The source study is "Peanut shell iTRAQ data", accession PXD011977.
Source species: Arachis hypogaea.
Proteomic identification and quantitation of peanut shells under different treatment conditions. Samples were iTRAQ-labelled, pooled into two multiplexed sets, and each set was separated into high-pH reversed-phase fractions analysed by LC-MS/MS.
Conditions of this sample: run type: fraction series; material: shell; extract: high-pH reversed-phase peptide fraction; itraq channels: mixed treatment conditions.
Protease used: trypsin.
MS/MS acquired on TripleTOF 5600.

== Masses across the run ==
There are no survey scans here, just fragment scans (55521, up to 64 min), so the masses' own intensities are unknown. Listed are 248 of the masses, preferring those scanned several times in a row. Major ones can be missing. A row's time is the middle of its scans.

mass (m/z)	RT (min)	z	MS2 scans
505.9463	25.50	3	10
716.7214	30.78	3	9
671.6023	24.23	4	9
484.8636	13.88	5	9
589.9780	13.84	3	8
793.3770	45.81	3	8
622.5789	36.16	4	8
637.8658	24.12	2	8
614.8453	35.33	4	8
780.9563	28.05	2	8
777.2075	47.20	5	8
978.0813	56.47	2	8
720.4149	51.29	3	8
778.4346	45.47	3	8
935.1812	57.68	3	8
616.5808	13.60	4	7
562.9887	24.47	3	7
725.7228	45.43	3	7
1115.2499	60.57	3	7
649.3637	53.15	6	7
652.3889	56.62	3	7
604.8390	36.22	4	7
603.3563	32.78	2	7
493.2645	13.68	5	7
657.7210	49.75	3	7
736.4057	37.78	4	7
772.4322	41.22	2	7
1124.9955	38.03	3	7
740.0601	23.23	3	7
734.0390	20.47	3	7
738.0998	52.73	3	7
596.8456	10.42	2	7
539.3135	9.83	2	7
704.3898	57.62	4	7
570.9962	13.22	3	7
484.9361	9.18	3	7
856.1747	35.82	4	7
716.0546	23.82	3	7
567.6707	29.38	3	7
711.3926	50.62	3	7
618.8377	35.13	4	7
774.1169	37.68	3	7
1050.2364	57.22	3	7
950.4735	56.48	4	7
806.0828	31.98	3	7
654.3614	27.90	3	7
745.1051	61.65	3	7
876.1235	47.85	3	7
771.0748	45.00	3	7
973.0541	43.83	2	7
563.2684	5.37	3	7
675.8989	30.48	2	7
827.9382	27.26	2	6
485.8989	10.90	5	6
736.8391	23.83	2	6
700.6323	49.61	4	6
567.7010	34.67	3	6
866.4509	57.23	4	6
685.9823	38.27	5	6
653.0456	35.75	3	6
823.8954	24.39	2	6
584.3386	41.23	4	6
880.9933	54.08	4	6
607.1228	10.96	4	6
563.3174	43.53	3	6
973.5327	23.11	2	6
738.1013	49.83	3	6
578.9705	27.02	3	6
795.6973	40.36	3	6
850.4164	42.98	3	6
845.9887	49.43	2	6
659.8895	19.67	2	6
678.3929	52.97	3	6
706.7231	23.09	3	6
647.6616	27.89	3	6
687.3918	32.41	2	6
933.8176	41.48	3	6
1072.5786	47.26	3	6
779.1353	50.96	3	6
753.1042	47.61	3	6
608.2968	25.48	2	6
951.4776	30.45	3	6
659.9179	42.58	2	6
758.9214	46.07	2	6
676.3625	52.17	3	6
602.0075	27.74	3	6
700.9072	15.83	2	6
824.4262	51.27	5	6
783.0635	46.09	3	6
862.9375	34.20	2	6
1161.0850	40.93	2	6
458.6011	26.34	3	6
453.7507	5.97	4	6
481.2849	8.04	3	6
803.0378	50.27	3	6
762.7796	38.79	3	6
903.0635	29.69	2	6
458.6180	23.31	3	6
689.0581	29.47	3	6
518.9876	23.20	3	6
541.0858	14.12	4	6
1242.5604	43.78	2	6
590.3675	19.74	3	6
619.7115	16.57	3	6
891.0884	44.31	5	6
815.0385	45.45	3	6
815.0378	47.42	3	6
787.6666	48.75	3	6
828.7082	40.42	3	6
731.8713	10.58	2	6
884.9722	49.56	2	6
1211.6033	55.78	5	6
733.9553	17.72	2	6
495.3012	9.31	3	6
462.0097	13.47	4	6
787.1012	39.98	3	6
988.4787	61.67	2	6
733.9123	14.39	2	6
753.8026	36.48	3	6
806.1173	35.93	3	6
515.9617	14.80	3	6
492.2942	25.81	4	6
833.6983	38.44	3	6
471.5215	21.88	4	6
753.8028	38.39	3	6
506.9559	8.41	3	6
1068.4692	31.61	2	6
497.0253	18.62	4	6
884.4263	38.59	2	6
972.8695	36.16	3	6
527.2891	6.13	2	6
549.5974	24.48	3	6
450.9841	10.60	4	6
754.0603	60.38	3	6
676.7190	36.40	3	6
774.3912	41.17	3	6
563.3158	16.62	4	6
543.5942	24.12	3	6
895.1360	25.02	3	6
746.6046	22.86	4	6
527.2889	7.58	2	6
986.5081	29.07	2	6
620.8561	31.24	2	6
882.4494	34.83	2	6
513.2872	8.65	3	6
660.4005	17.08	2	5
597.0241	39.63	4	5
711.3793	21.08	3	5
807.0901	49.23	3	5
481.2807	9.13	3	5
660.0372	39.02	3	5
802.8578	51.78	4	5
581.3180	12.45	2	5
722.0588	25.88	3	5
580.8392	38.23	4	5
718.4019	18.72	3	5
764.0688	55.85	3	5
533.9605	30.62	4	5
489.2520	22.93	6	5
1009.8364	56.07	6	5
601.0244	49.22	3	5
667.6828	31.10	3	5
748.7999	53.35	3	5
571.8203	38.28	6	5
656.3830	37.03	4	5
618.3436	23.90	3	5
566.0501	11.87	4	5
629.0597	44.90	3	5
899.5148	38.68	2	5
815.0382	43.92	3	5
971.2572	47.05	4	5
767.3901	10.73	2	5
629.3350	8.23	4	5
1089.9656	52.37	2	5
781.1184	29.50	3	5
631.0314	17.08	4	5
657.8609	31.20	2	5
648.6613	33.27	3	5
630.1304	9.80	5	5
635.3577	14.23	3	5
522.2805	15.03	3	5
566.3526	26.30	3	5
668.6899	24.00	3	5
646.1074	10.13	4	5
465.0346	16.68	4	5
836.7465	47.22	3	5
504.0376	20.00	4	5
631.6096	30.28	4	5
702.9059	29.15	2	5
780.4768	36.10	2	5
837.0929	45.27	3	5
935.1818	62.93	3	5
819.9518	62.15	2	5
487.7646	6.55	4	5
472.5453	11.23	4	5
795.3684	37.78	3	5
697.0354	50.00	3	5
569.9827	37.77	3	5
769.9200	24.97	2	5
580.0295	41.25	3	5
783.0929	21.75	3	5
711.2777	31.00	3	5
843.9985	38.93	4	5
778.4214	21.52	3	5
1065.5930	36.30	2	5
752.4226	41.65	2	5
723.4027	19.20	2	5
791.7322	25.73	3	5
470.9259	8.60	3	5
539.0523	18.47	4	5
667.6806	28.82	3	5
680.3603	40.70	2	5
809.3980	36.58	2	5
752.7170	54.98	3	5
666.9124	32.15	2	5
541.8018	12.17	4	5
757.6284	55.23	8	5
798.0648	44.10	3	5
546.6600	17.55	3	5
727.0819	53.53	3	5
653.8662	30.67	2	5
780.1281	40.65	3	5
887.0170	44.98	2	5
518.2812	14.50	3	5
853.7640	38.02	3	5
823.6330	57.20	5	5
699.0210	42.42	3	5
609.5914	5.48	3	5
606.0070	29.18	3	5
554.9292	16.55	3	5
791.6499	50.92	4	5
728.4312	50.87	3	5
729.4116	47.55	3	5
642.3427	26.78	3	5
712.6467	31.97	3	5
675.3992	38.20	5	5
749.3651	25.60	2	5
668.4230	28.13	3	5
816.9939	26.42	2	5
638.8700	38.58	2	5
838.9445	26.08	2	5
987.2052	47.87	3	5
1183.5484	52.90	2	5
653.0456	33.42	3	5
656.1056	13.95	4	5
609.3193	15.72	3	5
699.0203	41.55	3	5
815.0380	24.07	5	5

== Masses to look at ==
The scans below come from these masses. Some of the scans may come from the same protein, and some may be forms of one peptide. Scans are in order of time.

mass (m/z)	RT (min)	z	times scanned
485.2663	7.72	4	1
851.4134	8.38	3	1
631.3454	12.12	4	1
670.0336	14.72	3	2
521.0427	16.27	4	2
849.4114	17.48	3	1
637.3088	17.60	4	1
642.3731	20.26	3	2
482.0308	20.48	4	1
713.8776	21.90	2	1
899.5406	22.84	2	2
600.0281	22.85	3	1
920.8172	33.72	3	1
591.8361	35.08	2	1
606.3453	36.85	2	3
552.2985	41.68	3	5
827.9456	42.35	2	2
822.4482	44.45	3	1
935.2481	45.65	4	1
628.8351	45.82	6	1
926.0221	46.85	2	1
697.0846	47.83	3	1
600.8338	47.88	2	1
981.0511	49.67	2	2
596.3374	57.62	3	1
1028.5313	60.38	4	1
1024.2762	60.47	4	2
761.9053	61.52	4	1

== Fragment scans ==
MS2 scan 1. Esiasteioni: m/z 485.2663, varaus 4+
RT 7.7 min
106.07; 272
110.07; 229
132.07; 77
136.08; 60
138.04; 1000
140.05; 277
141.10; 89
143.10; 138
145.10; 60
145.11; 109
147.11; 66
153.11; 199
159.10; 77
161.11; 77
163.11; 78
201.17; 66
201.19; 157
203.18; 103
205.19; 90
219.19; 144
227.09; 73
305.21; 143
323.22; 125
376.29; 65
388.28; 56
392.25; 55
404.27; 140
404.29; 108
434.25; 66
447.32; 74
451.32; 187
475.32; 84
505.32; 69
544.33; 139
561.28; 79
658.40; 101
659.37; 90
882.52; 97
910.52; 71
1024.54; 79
Putative IDs: unidentified

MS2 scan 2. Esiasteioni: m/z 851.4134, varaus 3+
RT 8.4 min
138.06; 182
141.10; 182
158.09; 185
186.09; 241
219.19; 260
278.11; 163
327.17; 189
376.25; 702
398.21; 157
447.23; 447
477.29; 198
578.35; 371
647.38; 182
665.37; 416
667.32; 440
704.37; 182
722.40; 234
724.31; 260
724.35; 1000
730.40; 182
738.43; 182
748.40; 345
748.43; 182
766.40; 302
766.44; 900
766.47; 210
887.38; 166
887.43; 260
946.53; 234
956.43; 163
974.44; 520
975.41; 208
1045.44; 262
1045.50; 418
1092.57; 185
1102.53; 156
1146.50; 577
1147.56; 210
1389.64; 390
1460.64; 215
Putative IDs:
1. (itraq8)-ATTSTPTQANETASYGGYGSQR, probability 90%
From: Zeaxanthin epoxidase, chloroplastic (Ahy_B01g052743, A0A445AQE0)
Fragment annotation: 158.09 y1-NH3 | 327.17 int PTQ | 376.25 b1 | 398.21 int PTQA | 447.23 y4 | 477.29 b2 | 578.35 b3 | 647.38 b4-H2O | 665.37 b4 | 667.32 y6 | 738.43 a5 | 748.40 b5-H2O | 766.44 b5 | 946.53 b7-H2O | 956.43 y9-H2O | 974.44 y9 | 1092.57 b8 | 1146.50 y11 | 1460.64 y14

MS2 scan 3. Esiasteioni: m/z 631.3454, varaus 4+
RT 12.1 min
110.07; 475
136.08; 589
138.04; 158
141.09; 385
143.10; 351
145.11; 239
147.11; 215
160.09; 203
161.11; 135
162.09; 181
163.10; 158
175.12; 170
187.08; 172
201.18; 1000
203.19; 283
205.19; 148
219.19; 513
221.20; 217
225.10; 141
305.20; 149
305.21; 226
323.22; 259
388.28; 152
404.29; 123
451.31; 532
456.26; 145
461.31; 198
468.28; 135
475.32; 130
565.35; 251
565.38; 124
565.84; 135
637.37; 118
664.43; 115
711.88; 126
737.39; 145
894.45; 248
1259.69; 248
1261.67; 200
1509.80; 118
Putative IDs:
1. (itraq8)-YK(itraq8)TEEYSYDAVNK(itraq8), probability 99%
From: Alkaline/neutral invertase (Ahy_B03g063542, A0A444ZXI2)
Fragment annotation: 136.08 Y immonium | 305.21 intact tag | 451.31 y1 | 468.28 b1 | 565.84 b4++ | 664.43 y3 | 711.88 b6++ | 894.45 b9++ | 1259.69 b5 | 1509.80 b7

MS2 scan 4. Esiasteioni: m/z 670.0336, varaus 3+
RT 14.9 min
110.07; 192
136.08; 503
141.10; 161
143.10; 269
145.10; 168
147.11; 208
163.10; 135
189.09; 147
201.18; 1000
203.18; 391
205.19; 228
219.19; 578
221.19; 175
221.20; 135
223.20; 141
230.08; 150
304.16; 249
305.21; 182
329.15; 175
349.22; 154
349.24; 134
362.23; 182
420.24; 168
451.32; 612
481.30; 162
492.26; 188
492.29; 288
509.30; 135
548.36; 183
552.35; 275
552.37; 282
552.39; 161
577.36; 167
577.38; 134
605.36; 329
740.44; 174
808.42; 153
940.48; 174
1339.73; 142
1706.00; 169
Putative IDs: no confident match

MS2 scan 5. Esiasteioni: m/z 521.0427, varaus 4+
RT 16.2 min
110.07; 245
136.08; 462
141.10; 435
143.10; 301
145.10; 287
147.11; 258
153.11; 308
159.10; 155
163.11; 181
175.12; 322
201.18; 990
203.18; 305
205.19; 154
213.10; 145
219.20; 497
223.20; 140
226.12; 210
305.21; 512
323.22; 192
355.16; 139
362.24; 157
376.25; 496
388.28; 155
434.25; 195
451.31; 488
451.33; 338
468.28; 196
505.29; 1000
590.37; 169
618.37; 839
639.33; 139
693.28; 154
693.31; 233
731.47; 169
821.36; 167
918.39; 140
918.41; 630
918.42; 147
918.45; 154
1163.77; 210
Putative IDs:
1. (itraq8)-AELLK(itraq8)PQEEMER, probability 99%
From: Apoptosis inhibitor 5 (Ahy_A03g011478, A0A445DQT5)
Fragment annotation: 175.12 y1 | 376.25 b1 | 505.29 b2 | 618.37 b3 | 693.28 y5 | 731.47 b4 | 821.36 y6 | 918.41 y7 | 1163.77 b5

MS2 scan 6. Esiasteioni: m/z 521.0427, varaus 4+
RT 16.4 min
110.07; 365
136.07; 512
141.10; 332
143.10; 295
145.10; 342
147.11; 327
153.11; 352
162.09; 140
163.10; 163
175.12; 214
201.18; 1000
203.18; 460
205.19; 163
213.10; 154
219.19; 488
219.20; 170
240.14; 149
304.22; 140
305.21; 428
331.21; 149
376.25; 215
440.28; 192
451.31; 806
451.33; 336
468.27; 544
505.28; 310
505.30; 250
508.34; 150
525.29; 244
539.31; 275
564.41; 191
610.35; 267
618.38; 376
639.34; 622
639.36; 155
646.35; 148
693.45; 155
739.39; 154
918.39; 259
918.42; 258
The same precursor as scan 5 and at about the same time. The peaks in common include scan 5's b1, b2, b3, y1 and y7.
Putative IDs:
1. (itraq8)-AELLK(itraq8)PQEEMER, probability 90%
From: Apoptosis inhibitor 5 (Ahy_A03g011478, A0A445DQT5)
Fragment annotation: 175.12 y1 | 376.25 b1 | 505.28 b2 | 618.38 b3 | 918.39 y7
Looks chimeric with: (itraq8)-YAAEATSEVVGR (3+), giving 331.21 y3 | 539.31 b2 | 610.35 b3 | 646.35 y6 | 739.39 b4

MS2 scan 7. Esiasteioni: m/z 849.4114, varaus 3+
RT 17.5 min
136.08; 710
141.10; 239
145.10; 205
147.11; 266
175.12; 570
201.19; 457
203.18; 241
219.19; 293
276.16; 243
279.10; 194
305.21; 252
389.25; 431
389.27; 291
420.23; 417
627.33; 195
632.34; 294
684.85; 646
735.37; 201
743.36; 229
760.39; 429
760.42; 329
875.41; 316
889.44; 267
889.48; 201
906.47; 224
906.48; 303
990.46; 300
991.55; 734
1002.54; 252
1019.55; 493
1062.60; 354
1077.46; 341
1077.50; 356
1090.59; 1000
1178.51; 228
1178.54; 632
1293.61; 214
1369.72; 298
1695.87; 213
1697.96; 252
Putative IDs:
1. (itraq8)-DRWSGLAYDTSDDQQDITR, probability 99%
From: Ribulose bisphosphate carboxylase/oxygenase activase, chloroplastic (Ahy_A02g007075, A0A445EBQ2)
Fragment annotation: 136.08 Y immonium | 175.12 y1 | 276.16 y2 | 279.10 int YD | 305.21 intact tag | 389.25 y3 | 420.23 b1 | 627.33 b8++ | 632.34 y5 | 684.85 b9++ | 735.37 b10++ | 743.36 y6-NH3 | 760.39 y6 | 875.41 y7 | 889.44 b5-NH3 | 906.47 b5 | 990.46 y8 | 1002.54 b6-NH3 | 1019.55 b6 | 1062.60 a7 | 1077.50 y9 | 1090.59 b7 | 1178.54 y10

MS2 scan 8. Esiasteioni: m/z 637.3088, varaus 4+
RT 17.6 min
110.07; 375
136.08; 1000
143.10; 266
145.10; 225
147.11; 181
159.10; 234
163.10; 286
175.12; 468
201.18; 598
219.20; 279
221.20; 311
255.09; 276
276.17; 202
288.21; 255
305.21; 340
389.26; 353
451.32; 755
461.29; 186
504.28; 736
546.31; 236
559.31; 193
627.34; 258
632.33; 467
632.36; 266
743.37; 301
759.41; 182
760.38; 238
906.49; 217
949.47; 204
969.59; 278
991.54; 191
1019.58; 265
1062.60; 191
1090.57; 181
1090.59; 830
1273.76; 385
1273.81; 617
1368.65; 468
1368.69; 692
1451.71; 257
Same neutral mass as scan 7, in a different charge state and at about the same time. Shared peaks include that scan's b5, b7, b8++, y1, y3 and y5.
Putative IDs:
1. (itraq8)-DRWSGLAYDTSDDQQDITR, probability 90%
From: Ribulose bisphosphate carboxylase/oxygenase activase, chloroplastic (Ahy_A02g007075, A0A445EBQ2)
Fragment annotation: 136.08 Y immonium | 175.12 y1 | 305.21 intact tag | 389.26 y3 | 504.28 y4 | 559.31 b2-NH3 | 627.34 b8++ | 632.33 y5 | 743.37 y6-NH3 | 906.49 b5 | 1062.60 a7 | 1090.59 b7 | 1368.69 b9 | 1451.71 b10-H2O

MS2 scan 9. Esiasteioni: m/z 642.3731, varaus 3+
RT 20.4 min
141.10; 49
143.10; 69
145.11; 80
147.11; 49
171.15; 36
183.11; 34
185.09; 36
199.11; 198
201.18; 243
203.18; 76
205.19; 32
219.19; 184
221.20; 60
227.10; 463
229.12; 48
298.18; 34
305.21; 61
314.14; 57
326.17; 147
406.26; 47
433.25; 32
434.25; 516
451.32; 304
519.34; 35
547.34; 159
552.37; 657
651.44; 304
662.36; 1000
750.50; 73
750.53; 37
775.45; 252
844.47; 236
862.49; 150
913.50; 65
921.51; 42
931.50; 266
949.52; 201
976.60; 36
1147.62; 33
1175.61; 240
Putative IDs:
1. (itraq8)-ELDLSSPEVVTK(itraq8), probability 99%
From: ERBB-3 BINDING PROTEIN 1 (Ahy_B04g071034, A0A444ZJQ9)
Fragment annotation: 185.09 int SP | 199.11 int PE-CO | 227.10 int PE | 229.12 int LD | 305.21 intact tag | 314.14 int SPE | 326.17 int PEV | 406.26 a1 | 434.25 b1 | 451.32 y1 | 519.34 a2 | 547.34 b2 | 552.37 y2 | 651.44 y3 | 662.36 b3 | 750.50 y4 | 775.45 b4 | 844.47 b5-H2O | 862.49 b5 | 921.51 a6 | 931.50 b6-H2O | 949.52 b6 | 976.60 y6 | 1147.62 a8 | 1175.61 b8

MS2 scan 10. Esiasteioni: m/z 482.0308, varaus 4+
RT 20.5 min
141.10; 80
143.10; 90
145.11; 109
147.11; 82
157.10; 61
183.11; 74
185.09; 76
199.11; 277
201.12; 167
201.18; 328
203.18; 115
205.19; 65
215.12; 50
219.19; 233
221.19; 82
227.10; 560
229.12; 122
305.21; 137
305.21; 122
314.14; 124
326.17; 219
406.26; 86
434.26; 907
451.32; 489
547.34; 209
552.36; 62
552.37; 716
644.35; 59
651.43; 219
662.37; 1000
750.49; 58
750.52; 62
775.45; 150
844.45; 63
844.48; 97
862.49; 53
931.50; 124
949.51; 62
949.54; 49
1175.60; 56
The same neutral mass as scan 9, in a different charge state and at about the same time. Shared peaks include that scan's b3, b4, b5, b6, b8, y1, y2 and y3.
Putative IDs:
1. (itraq8)-ELDLSSPEVVTK(itraq8), probability 99%
From: ERBB-3 BINDING PROTEIN 1 (Ahy_B04g071034, A0A444ZJQ9)
Fragment annotation: 157.10 int SP-CO | 183.11 int LS-H2O | 185.09 int SP | 199.11 int PE-CO | 201.12 int LS | 227.10 int PE | 229.12 int LD | 305.21 intact tag | 314.14 int SPE | 326.17 int PEV | 406.26 a1 | 434.26 b1 | 451.32 y1 | 547.34 b2 | 552.37 y2 | 644.35 b3-H2O | 651.43 y3 | 662.37 b3 | 775.45 b4 | 844.48 b5-H2O | 862.49 b5 | 931.50 b6-H2O | 949.51 b6 | 1175.60 b8

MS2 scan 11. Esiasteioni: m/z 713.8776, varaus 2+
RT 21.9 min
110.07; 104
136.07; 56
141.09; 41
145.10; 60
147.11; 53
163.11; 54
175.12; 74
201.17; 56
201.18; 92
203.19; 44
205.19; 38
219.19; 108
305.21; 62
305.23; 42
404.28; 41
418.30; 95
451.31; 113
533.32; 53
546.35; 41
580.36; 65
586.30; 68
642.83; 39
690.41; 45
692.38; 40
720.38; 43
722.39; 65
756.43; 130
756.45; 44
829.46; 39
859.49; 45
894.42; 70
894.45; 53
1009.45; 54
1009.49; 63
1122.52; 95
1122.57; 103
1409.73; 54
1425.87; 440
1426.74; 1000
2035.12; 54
Putative IDs:
1. (itraq8)-LN(deam)NVEEFTR, probability 40%
2. another sequence or form, probability 60%
From: Apoptosis inhibitor 5 (Ahy_A03g011478, A0A445DQT5), if the peptide is right
Fragment annotation: 175.12 y1 | 305.21 intact tag | 418.30 b1 | 533.32 b2 | 894.42 y7 | 1009.45 y8

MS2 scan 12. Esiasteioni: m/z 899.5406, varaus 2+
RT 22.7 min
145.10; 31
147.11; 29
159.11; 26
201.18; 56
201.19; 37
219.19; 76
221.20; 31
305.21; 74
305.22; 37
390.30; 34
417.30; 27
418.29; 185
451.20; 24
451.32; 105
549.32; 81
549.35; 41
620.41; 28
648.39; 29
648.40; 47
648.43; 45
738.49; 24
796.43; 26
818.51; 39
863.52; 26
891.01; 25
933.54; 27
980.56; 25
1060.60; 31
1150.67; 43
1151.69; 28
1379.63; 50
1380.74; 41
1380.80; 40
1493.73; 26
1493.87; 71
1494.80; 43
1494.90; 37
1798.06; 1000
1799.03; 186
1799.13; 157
Putative IDs:
1. (itraq8)-IMVAVNQSSLK(itraq8), probability 99%
From: UspA domain-containing protein (Ahy_A05g023440, A0A444YZ56)
Fragment annotation: 390.30 a1 | 418.29 b1 | 451.32 y1 | 620.41 a3 | 648.40 b3 | 818.51 b5 | 891.01 precursor-NH3++ | 980.56 y6 | 1060.60 b7 | 1150.67 y8 | 1380.80 y10 | 1798.06 precursor

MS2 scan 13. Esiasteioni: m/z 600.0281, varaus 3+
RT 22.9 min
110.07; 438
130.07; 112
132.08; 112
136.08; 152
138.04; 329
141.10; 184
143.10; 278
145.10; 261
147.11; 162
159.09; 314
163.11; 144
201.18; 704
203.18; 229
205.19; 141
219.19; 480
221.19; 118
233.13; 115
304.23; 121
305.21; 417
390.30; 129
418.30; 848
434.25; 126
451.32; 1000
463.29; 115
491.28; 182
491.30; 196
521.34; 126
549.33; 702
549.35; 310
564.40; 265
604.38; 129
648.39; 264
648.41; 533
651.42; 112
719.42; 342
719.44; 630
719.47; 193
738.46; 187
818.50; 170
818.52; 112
The same neutral mass as scan 12, at another charge and at about the same time. Recurring here: that scan's b1, b3, b5 and y1.
Putative IDs:
1. (itraq8)-IMVAVNQSSLK(itraq8), probability 99%
From: UspA domain-containing protein (Ahy_A05g023440, A0A444YZ56)
Fragment annotation: 305.21 intact tag | 390.30 a1 | 418.30 b1 | 451.32 y1 | 521.34 a2 | 549.33 b2 | 564.40 y2 | 648.41 b3 | 719.44 b4 | 738.46 y4 | 818.50 b5

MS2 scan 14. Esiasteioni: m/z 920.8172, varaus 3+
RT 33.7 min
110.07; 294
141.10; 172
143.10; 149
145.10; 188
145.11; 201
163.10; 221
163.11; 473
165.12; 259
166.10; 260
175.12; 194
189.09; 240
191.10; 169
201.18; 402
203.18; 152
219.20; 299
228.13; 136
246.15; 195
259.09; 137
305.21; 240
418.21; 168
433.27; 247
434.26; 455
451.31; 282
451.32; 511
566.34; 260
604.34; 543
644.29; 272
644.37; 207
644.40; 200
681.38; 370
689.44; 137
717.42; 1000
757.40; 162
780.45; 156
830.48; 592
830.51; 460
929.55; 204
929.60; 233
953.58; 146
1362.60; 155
Putative IDs:
1. (itraq8)-QGNLLVTDLDSTNGTFVDDK(itraq8), probability 90%
From: FHA domain-containing protein (Ahy_B04g068997, A0A444ZBC4)
Fragment annotation: 433.27 b1 | 451.32 y1 | 566.34 y2 | 604.34 b3 | 681.38 y3 | 717.42 b4 | 780.45 y4 | 830.51 b5

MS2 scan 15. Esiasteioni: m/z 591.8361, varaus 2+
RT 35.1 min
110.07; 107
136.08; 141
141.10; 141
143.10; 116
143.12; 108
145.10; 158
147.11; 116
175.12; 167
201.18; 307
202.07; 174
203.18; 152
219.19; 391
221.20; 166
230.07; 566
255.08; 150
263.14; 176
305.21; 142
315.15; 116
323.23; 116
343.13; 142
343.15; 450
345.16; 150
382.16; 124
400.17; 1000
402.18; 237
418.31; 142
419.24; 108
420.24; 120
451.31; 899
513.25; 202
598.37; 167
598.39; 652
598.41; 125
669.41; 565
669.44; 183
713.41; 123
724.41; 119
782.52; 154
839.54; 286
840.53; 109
Putative IDs: unidentified

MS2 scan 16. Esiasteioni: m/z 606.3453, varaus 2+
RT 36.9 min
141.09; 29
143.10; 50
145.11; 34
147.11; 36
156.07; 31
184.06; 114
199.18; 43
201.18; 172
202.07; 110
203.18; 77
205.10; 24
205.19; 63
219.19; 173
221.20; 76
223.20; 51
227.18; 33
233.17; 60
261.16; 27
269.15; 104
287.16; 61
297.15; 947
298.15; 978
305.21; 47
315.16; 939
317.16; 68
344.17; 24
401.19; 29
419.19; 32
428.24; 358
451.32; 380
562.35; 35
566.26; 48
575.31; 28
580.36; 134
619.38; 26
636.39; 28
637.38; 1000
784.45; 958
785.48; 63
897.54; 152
Putative IDs:
1. SLNLFGEK(itraq8), probability 90%
From: Apoptosis inhibitor 5 (Ahy_A03g011478, A0A445DQT5)
Fragment annotation: 261.16 int LF | 305.21 intact tag | 451.32 y1 | 562.35 y2-H2O | 575.31 b5 | 580.36 y2 | 619.38 y3-H2O | 637.38 y3 | 784.45 y4 | 897.54 y5

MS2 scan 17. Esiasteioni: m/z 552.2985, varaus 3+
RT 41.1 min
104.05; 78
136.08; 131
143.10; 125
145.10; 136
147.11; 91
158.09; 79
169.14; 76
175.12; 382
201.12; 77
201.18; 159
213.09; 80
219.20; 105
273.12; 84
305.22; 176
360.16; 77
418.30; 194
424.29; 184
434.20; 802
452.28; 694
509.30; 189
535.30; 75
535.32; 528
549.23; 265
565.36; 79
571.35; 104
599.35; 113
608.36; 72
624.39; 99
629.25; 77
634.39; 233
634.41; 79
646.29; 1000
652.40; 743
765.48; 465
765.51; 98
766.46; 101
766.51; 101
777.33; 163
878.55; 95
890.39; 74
Putative IDs:
1. (itraq8)-FTVLLMPN(deam)GSDR, probability 99%
From: ERBB-3 BINDING PROTEIN 1 (Ahy_B04g071034, A0A444ZJQ9)
Fragment annotation: 104.05 M immonium | 158.09 y1-NH3 | 175.12 y1 | 201.12 int TV | 213.09 int PN(deam) | 273.12 y2-NH3 | 305.22 intact tag | 360.16 y3-NH3 | 424.29 a1 | 434.20 y4 | 452.28 b1 | 535.32 b2-H2O | 549.23 y5 | 624.39 a3 | 629.25 y6-NH3 | 634.39 b3-H2O | 646.29 y6 | 652.40 b3 | 765.48 b4 | 777.33 y7 | 878.55 b5 | 890.39 y8

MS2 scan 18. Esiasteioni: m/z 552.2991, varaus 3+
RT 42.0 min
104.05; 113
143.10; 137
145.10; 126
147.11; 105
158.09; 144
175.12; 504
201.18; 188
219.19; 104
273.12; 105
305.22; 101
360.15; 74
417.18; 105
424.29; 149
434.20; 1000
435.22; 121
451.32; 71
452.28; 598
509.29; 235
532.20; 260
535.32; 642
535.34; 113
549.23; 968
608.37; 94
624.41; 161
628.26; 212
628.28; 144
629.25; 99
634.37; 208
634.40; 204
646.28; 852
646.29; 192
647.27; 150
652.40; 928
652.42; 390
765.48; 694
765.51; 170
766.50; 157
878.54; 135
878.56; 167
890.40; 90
The same precursor as scan 17. Recurring here: that scan's b3, b4, b5, y1, y4, y5, y6 and y8.
Putative IDs:
1. (itraq8)-FTVLLMPN(deam)GSDR, probability 99%
From: ERBB-3 BINDING PROTEIN 1 (Ahy_B04g071034, A0A444ZJQ9)
Fragment annotation: 104.05 M immonium | 158.09 y1-NH3 | 175.12 y1 | 273.12 y2-NH3 | 305.22 intact tag | 360.15 y3-NH3 | 417.18 y4-NH3 | 424.29 a1 | 434.20 y4 | 452.28 b1 | 532.20 y5-NH3 | 535.32 b2-H2O | 549.23 y5 | 624.41 a3 | 628.26 y6-H2O | 629.25 y6-NH3 | 634.40 b3-H2O | 646.28 y6 | 652.40 b3 | 765.48 b4 | 878.56 b5 | 890.40 y8

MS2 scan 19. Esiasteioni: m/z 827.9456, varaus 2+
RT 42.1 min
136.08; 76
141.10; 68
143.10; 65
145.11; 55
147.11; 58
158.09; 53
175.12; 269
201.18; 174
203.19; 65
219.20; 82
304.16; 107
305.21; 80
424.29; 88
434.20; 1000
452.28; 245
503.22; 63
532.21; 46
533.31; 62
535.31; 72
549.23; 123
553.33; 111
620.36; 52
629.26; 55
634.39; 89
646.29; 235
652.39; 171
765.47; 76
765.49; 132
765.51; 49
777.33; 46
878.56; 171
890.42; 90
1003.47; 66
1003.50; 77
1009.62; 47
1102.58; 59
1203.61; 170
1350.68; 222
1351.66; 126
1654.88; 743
Same neutral mass as scan 18, at another charge and at about the same time. The peaks in common include scan 18's b1, b3, b4, b5, y1, y4, y5 and y6.
Putative IDs:
1. (itraq8)-FTVLLMPN(deam)GSDR, probability 98%
From: ERBB-3 BINDING PROTEIN 1 (Ahy_B04g071034, A0A444ZJQ9)
Fragment annotation: 158.09 y1-NH3 | 175.12 y1 | 424.29 a1 | 434.20 y4 | 452.28 b1 | 532.21 y5-NH3 | 535.31 b2-H2O | 549.23 y5 | 553.33 b2 | 629.26 y6-NH3 | 634.39 b3-H2O | 646.29 y6 | 652.39 b3 | 765.49 b4 | 777.33 y7 | 878.56 b5 | 890.42 y8 | 1003.50 y9 | 1009.62 b6 | 1102.58 y10 | 1203.61 y11

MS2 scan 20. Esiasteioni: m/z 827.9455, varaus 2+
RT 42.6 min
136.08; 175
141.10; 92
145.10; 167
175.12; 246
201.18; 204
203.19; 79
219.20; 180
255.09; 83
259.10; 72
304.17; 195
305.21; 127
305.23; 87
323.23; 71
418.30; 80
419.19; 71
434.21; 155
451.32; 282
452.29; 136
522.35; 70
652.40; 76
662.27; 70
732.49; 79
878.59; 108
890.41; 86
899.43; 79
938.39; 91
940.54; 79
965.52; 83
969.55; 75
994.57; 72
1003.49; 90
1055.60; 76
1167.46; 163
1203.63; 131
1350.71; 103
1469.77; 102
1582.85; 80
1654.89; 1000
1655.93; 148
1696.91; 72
The same precursor as scan 19. The peaks in common include scan 19's b1, b3, y1, y4, y8, y9 and y11.
Putative IDs:
1. (itraq8)-FTVLLMPN(deam)GSDR, probability 85%
2. another sequence or form, probability 15%
From: ERBB-3 BINDING PROTEIN 1 (Ahy_B04g071034, A0A444ZJQ9)
Fragment annotation: 175.12 y1 | 305.21 intact tag | 434.21 y4 | 452.29 b1 | 652.40 b3 | 878.59 b5 | 890.41 y8 | 1003.49 y9 | 1203.63 y11 | 1654.89 precursor

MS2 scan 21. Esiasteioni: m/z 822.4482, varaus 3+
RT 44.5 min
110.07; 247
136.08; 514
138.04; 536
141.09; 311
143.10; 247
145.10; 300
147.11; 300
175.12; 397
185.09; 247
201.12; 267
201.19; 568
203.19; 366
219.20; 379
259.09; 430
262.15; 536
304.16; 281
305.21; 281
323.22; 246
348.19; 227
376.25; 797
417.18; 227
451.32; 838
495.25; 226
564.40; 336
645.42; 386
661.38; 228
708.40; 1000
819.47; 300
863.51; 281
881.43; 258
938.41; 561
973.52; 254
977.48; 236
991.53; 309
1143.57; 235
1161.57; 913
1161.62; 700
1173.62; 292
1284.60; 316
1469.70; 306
Putative IDs:
1. (itraq8)-ATLNDATLSLPSPGN(deam)FLSVSR, probability 50%
2. (itraq8)-ATLNDATLSLPSPGNFLSVSR selected as M+1, probability 20%
3. another sequence or form, probability 30%
A deamidated peptide is hard to tell from a heavier isotope of the unmodified one.
From: Alpha-L-arabinofuranosidase B arabinose-binding domain-containing protein (Ahy_B03g068278, A0A445A9K8), if the peptide is right
Fragment annotation for the first candidate: 175.12 y1 | 262.15 y2 | 376.25 b1 | 417.18 int PGN(deam)F | 708.40 y6 | 973.52 b7-H2O | 991.53 b7 | 1143.57 y11-H2O | 1161.57 y11

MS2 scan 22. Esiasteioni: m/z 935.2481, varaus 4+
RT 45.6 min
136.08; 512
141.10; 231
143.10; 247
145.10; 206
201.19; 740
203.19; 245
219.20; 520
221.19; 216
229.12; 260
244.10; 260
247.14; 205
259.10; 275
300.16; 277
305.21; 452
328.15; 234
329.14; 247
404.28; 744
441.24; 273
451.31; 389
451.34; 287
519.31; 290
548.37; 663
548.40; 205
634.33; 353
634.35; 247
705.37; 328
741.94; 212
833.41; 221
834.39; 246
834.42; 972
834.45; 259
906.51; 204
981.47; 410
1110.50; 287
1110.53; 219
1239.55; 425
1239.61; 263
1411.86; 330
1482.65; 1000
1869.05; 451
Putative IDs:
1. (itraq8)-VDDAEFEENEVYAIDIVASTGEGK(itraq8)PK(itraq8), probability 99%
From: a variant or close relative of ERBB-3 BINDING PROTEIN 1 (Ahy_B04g071034, A0A444ZJQ9)
Fragment annotation: 136.08 Y immonium | 229.12 int EV | 305.21 intact tag | 404.28 b1 | 451.31 y1 | 519.31 b2 | 548.37 y2 | 634.33 b3 | 705.37 b4 | 741.94 y9++ | 834.42 b5 | 981.47 b6 | 1110.53 b7 | 1239.55 b8 | 1411.86 y8 | 1482.65 b10

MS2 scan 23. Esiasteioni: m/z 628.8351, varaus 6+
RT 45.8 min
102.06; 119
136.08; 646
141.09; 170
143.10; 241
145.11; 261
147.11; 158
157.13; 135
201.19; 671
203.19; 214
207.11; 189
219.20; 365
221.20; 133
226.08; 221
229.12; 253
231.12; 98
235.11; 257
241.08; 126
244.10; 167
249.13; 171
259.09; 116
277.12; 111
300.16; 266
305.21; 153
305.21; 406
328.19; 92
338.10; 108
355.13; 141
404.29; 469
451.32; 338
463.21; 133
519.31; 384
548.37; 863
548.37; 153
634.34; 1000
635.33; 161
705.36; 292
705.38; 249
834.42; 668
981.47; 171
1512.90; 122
Putative IDs:
1. (itraq8)-VDDAEFEENEVYAIDIVTSTGEGK(itraq8)PK(itraq8), probability 90%
From: ERBB-3 BINDING PROTEIN 1 (Ahy_B04g071034, A0A444ZJQ9)
Fragment annotation: 102.06 E immonium | 136.08 Y immonium | 207.11 int YA-CO | 229.12 int EV | 235.11 int YA | 241.08 int EE-H2O | 249.13 int EF-CO | 259.09 int EE | 277.12 int EF | 300.16 int AID | 305.21 intact tag | 404.29 b1 | 451.32 y1 | 519.31 b2 | 548.37 y2 | 634.34 b3 | 705.36 b4 | 834.42 b5 | 981.47 b6 | 1512.90 y9

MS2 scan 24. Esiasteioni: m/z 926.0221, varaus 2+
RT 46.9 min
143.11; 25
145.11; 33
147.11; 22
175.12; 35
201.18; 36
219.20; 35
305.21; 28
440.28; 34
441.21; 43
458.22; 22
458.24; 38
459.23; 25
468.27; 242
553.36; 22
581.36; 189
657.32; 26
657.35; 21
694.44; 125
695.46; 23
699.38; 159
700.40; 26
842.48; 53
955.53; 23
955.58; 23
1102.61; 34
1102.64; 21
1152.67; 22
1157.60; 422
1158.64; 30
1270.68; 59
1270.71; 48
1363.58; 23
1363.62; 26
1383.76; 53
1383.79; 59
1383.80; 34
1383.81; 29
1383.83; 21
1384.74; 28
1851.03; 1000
Putative IDs:
1. (itraq8)-YIIPVFDQLPGER, probability 99%
From: Apoptosis inhibitor 5 (Ahy_A03g011478, A0A445DQT5)
Fragment annotation: 175.12 y1 | 305.21 intact tag | 440.28 a1 | 441.21 y4-NH3 | 458.24 y4 | 468.27 b1 | 553.36 a2 | 581.36 b2 | 694.44 b3 | 699.38 y6 | 1152.67 b7 | 1157.60 y10 | 1270.68 y11 | 1383.76 y12 | 1851.03 precursor

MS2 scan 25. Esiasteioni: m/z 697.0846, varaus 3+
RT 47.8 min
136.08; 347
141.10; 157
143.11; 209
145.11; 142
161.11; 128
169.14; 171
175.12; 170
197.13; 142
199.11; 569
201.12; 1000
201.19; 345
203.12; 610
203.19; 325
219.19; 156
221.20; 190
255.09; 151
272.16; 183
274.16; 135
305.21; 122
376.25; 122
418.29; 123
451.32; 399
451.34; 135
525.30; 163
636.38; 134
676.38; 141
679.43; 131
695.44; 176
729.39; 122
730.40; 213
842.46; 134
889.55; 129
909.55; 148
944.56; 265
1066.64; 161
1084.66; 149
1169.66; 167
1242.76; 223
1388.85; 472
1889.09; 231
Putative IDs:
1. (itraq8)-VTWRPPLQGWIK(itraq8), probability 30%
2. another sequence or form, probability 70%
From: CCHC-type domain-containing protein (Ahy_A07g031643, A0A445C4R4), if the peptide is right
Fragment annotation: 305.21 intact tag | 451.32 y1 | 944.56 b5 | 1242.76 y8

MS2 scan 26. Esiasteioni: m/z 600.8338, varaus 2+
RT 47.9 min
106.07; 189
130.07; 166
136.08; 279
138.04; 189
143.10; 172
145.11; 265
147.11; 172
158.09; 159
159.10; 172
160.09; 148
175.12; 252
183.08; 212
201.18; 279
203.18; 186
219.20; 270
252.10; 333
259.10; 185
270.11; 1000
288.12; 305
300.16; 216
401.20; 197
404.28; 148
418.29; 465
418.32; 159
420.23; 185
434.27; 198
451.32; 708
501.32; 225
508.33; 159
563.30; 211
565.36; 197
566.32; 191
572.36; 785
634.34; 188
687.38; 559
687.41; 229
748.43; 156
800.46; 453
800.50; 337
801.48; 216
Putative IDs:
1. (ac)-GTSILDALNVR, probability 99%
From: AB hydrolase-1 domain-containing protein (Ahy_B06g085948, A0A444YW51)
Fragment annotation: 158.09 y1-NH3 | 175.12 y1 | 183.08 b2-H2O | 270.11 b3-H2O | 288.12 b3 | 300.16 int LDA | 401.20 b4 | 501.32 y4 | 572.36 y5 | 687.38 y6 | 800.46 y7

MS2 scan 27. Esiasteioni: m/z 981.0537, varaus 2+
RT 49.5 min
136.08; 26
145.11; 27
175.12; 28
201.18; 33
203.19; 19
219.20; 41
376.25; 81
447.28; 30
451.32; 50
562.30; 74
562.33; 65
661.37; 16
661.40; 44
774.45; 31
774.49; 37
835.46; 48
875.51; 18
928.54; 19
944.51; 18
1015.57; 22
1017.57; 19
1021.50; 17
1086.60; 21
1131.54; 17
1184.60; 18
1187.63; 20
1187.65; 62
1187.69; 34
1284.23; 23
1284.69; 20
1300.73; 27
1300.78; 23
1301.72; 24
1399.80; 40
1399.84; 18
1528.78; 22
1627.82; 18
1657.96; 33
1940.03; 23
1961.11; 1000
Putative IDs:
1. (itraq8)-AADVITAANTAAEVALR, probability 99%
From: ERBB-3 BINDING PROTEIN 1 (Ahy_B04g071034, A0A444ZJQ9)
Fragment annotation: 175.12 y1 | 376.25 b1 | 447.28 b2 | 875.51 b6 | 928.54 b7-H2O | 944.51 y9 | 1015.57 y10 | 1017.57 b8 | 1086.60 y11 | 1187.63 y12 | 1300.73 y13 | 1399.80 y14 | 1961.11 precursor

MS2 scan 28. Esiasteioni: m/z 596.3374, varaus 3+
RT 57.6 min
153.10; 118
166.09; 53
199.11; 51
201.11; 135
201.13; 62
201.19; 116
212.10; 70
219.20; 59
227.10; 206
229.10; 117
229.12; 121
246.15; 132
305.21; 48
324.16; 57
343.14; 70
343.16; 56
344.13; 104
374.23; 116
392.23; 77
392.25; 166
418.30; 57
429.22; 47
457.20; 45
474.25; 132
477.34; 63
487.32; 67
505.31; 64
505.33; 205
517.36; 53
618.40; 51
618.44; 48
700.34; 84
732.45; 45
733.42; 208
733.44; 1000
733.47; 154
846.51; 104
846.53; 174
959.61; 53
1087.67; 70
Putative IDs:
1. (itraq8)-SLLDILGAPEPMNI, probability 99%
From: Proteasome subunit beta (Ahy_A10g048019, A0A445B427)
Fragment annotation: 199.11 int PE-CO | 227.10 int PE | 229.12 y2-NH3 | 246.15 y2 | 392.25 b1 | 457.20 y4-NH3 | 474.25 y4 | 477.34 a2 | 487.32 b2-H2O | 505.33 b2 | 700.34 y6 | 733.44 b4 | 846.53 b5 | 959.61 b6 | 1087.67 b8

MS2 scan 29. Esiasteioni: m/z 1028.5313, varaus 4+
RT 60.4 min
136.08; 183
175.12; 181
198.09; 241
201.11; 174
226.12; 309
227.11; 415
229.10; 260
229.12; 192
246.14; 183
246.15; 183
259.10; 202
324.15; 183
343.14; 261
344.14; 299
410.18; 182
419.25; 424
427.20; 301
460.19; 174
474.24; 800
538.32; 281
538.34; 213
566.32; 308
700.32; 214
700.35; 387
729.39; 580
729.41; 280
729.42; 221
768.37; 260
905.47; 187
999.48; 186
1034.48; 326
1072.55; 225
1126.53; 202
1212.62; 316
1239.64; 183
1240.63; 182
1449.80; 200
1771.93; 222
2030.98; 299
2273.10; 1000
Putative IDs:
1. (itraq8)-NFYPGDQLPLWHEELEP(ox)QNSLLDILGAPEPMNI selected as M+1, probability 70%
2. (itraq8)-NFYPGDQLPLWHEELEPQNSLLDILGAP(ox)EPMNI selected as M+1, probability 10%
3. another sequence or form, probability 20%
The fragments leave the site open.
From: Proteasome subunit beta (Ahy_A10g048019, A0A445B427)
Fragment annotation for the first candidate: 229.12 y2-NH3 | 246.14 y2 | 324.15 int PEP | 343.14 int PMN | 419.25 b1 | 474.24 y4 | 538.32 a2 | 566.32 b2 | 729.39 b3 | 1072.55 b15++ | 1126.53 b7 | 1239.64 b8 | 2030.98 b14 | 2273.10 b16

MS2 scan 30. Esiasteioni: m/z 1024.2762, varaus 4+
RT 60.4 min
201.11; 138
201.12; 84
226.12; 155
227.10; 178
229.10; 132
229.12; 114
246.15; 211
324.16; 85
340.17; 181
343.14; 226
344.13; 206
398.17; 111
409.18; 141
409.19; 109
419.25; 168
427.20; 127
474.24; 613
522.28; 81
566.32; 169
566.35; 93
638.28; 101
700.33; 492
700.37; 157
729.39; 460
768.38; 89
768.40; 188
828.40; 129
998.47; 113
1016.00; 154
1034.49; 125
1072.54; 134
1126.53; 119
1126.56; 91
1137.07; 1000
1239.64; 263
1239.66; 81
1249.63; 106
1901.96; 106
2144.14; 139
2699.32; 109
Against scan 28, the neutral mass is about 2307.09 Da heavier. The peaks in common include that scan's y2, y4 and y6. Moved by the same mass: scan 28's b1 to 2699.32 (b20 here).
Putative IDs:
1. (itraq8)-NFYPGDQLPLWHEELEPQNSLLDILGAPEPMNI, probability 99%
From: Proteasome subunit beta (Ahy_A10g048019, A0A445B427)
Fragment annotation: 201.11 int PM-CO | 201.12 int SL | 226.12 int PQ | 227.10 int EP | 229.10 int PM | 229.12 y2-NH3 | 246.15 y2 | 343.14 int PMN | 398.17 int PGDQ | 419.25 b1 | 474.24 y4 | 566.32 b2 | 700.33 y6 | 729.39 b3 | 828.40 y8 | 998.47 b6 | 1016.00 b14++ | 1072.54 b15++ | 1126.56 b7 | 1137.07 b16++ | 1239.64 b8 | 1249.63 b18++ | 1901.96 b13 | 2699.32 b20

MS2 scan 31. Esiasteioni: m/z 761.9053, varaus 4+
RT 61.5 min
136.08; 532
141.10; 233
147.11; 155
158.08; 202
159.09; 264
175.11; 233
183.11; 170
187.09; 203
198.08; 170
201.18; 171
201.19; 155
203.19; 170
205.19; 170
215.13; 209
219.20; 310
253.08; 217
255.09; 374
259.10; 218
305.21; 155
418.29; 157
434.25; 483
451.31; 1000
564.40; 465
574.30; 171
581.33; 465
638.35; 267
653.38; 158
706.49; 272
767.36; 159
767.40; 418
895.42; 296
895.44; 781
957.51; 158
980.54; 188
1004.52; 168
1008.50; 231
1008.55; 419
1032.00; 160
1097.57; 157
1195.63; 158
Putative IDs: unidentified

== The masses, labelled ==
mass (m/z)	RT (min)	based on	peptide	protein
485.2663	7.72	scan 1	unassigned	-
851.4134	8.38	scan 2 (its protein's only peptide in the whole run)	(itraq8)-ATTSTPTQANETASYGGYGSQR	Zeaxanthin epoxidase, chloroplastic (A0A445AQE0) (rests on one peptide)
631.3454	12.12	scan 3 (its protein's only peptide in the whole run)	(itraq8)-YK(itraq8)TEEYSYDAVNK(itraq8)	Alkaline/neutral invertase (A0A444ZXI2) (rests on one peptide)
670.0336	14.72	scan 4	unassigned	-
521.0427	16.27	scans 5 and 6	(itraq8)-AELLK(itraq8)PQEEMER	Apoptosis inhibitor 5 (A0A445DQT5)
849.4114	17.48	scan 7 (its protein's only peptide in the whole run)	(itraq8)-DRWSGLAYDTSDDQQDITR	Ribulose bisphosphate carboxylase/oxygenase activase, chloroplastic (A0A445EBQ2) (rests on one peptide)
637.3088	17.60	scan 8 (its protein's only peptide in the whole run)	(itraq8)-DRWSGLAYDTSDDQQDITR	Ribulose bisphosphate carboxylase/oxygenase activase, chloroplastic (A0A445EBQ2) (rests on one peptide)
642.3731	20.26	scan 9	(itraq8)-ELDLSSPEVVTK(itraq8)	ERBB-3 BINDING PROTEIN 1 (A0A444ZJQ9)
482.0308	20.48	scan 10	(itraq8)-ELDLSSPEVVTK(itraq8)	ERBB-3 BINDING PROTEIN 1 (A0A444ZJQ9)
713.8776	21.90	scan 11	(itraq8)-LN(deam)NVEEFTR (only a guess)	Apoptosis inhibitor 5 (A0A445DQT5), if the peptide is right
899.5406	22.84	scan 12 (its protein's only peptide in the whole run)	(itraq8)-IMVAVNQSSLK(itraq8)	UspA domain-containing protein (A0A444YZ56) (rests on one peptide)
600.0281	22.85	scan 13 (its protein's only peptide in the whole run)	(itraq8)-IMVAVNQSSLK(itraq8)	UspA domain-containing protein (A0A444YZ56) (rests on one peptide)
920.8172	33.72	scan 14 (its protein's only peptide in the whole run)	(itraq8)-QGNLLVTDLDSTNGTFVDDK(itraq8)	FHA domain-containing protein (A0A444ZBC4) (rests on one peptide)
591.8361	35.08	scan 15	unassigned	-
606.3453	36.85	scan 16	SLNLFGEK(itraq8)	Apoptosis inhibitor 5 (A0A445DQT5)
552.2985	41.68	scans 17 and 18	(itraq8)-FTVLLMPN(deam)GSDR	ERBB-3 BINDING PROTEIN 1 (A0A444ZJQ9)
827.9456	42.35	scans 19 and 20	(itraq8)-FTVLLMPN(deam)GSDR	ERBB-3 BINDING PROTEIN 1 (A0A444ZJQ9)
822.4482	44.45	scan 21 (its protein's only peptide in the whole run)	(itraq8)-ATLNDATLSLPSPGN(deam)FLSVSR (uncertain)	Alpha-L-arabinofuranosidase B arabinose-binding domain-containing protein (A0A445A9K8), if the peptide is right (rests on one peptide)
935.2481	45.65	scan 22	(itraq8)-VDDAEFEENEVYAIDIVASTGEGK(itraq8)PK(itraq8)	a variant or close relative of ERBB-3 BINDING PROTEIN 1 (A0A444ZJQ9)
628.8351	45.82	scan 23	(itraq8)-VDDAEFEENEVYAIDIVTSTGEGK(itraq8)PK(itraq8)	ERBB-3 BINDING PROTEIN 1 (A0A444ZJQ9)
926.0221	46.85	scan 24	(itraq8)-YIIPVFDQLPGER	Apoptosis inhibitor 5 (A0A445DQT5)
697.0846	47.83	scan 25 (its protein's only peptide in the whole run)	(itraq8)-VTWRPPLQGWIK(itraq8) (only a guess)	CCHC-type domain-containing protein (A0A445C4R4), if the peptide is right (rests on one peptide)
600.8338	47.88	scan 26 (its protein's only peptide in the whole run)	(ac)-GTSILDALNVR	AB hydrolase-1 domain-containing protein (A0A444YW51) (rests on one peptide)
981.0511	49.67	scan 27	(itraq8)-AADVITAANTAAEVALR	ERBB-3 BINDING PROTEIN 1 (A0A444ZJQ9)
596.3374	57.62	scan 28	(itraq8)-SLLDILGAPEPMNI	Proteasome subunit beta (A0A445B427)
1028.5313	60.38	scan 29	(itraq8)-NFYPGDQLPLWHEELEP(ox)QNSLLDILGAPEPMNI selected as M+1 (site uncertain)	Proteasome subunit beta (A0A445B427)
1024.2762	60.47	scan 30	(itraq8)-NFYPGDQLPLWHEELEPQNSLLDILGAPEPMNI	Proteasome subunit beta (A0A445B427)
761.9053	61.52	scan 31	unassigned	-

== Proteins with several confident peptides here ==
- Scans 5, 6, 16 and 24: 3 peptides of Apoptosis inhibitor 5 (Ahy_A03g011478, A0A445DQT5). These scans cover residues 177-188, 215-222 and 283-295 of its 559 residues. Scan 11 may belong here too.
- Scans 9, 10, 17, 18, 19, 20, 22, 23 and 27: 5 peptides of ERBB-3 BINDING PROTEIN 1 (Ahy_B04g071034, A0A444ZJQ9) or of its close relatives.
- Scans 28, 29 and 30: 2 peptides of Proteasome subunit beta (Ahy_A10g048019, A0A445B427). These scans cover residues 219-251 of its 251 residues.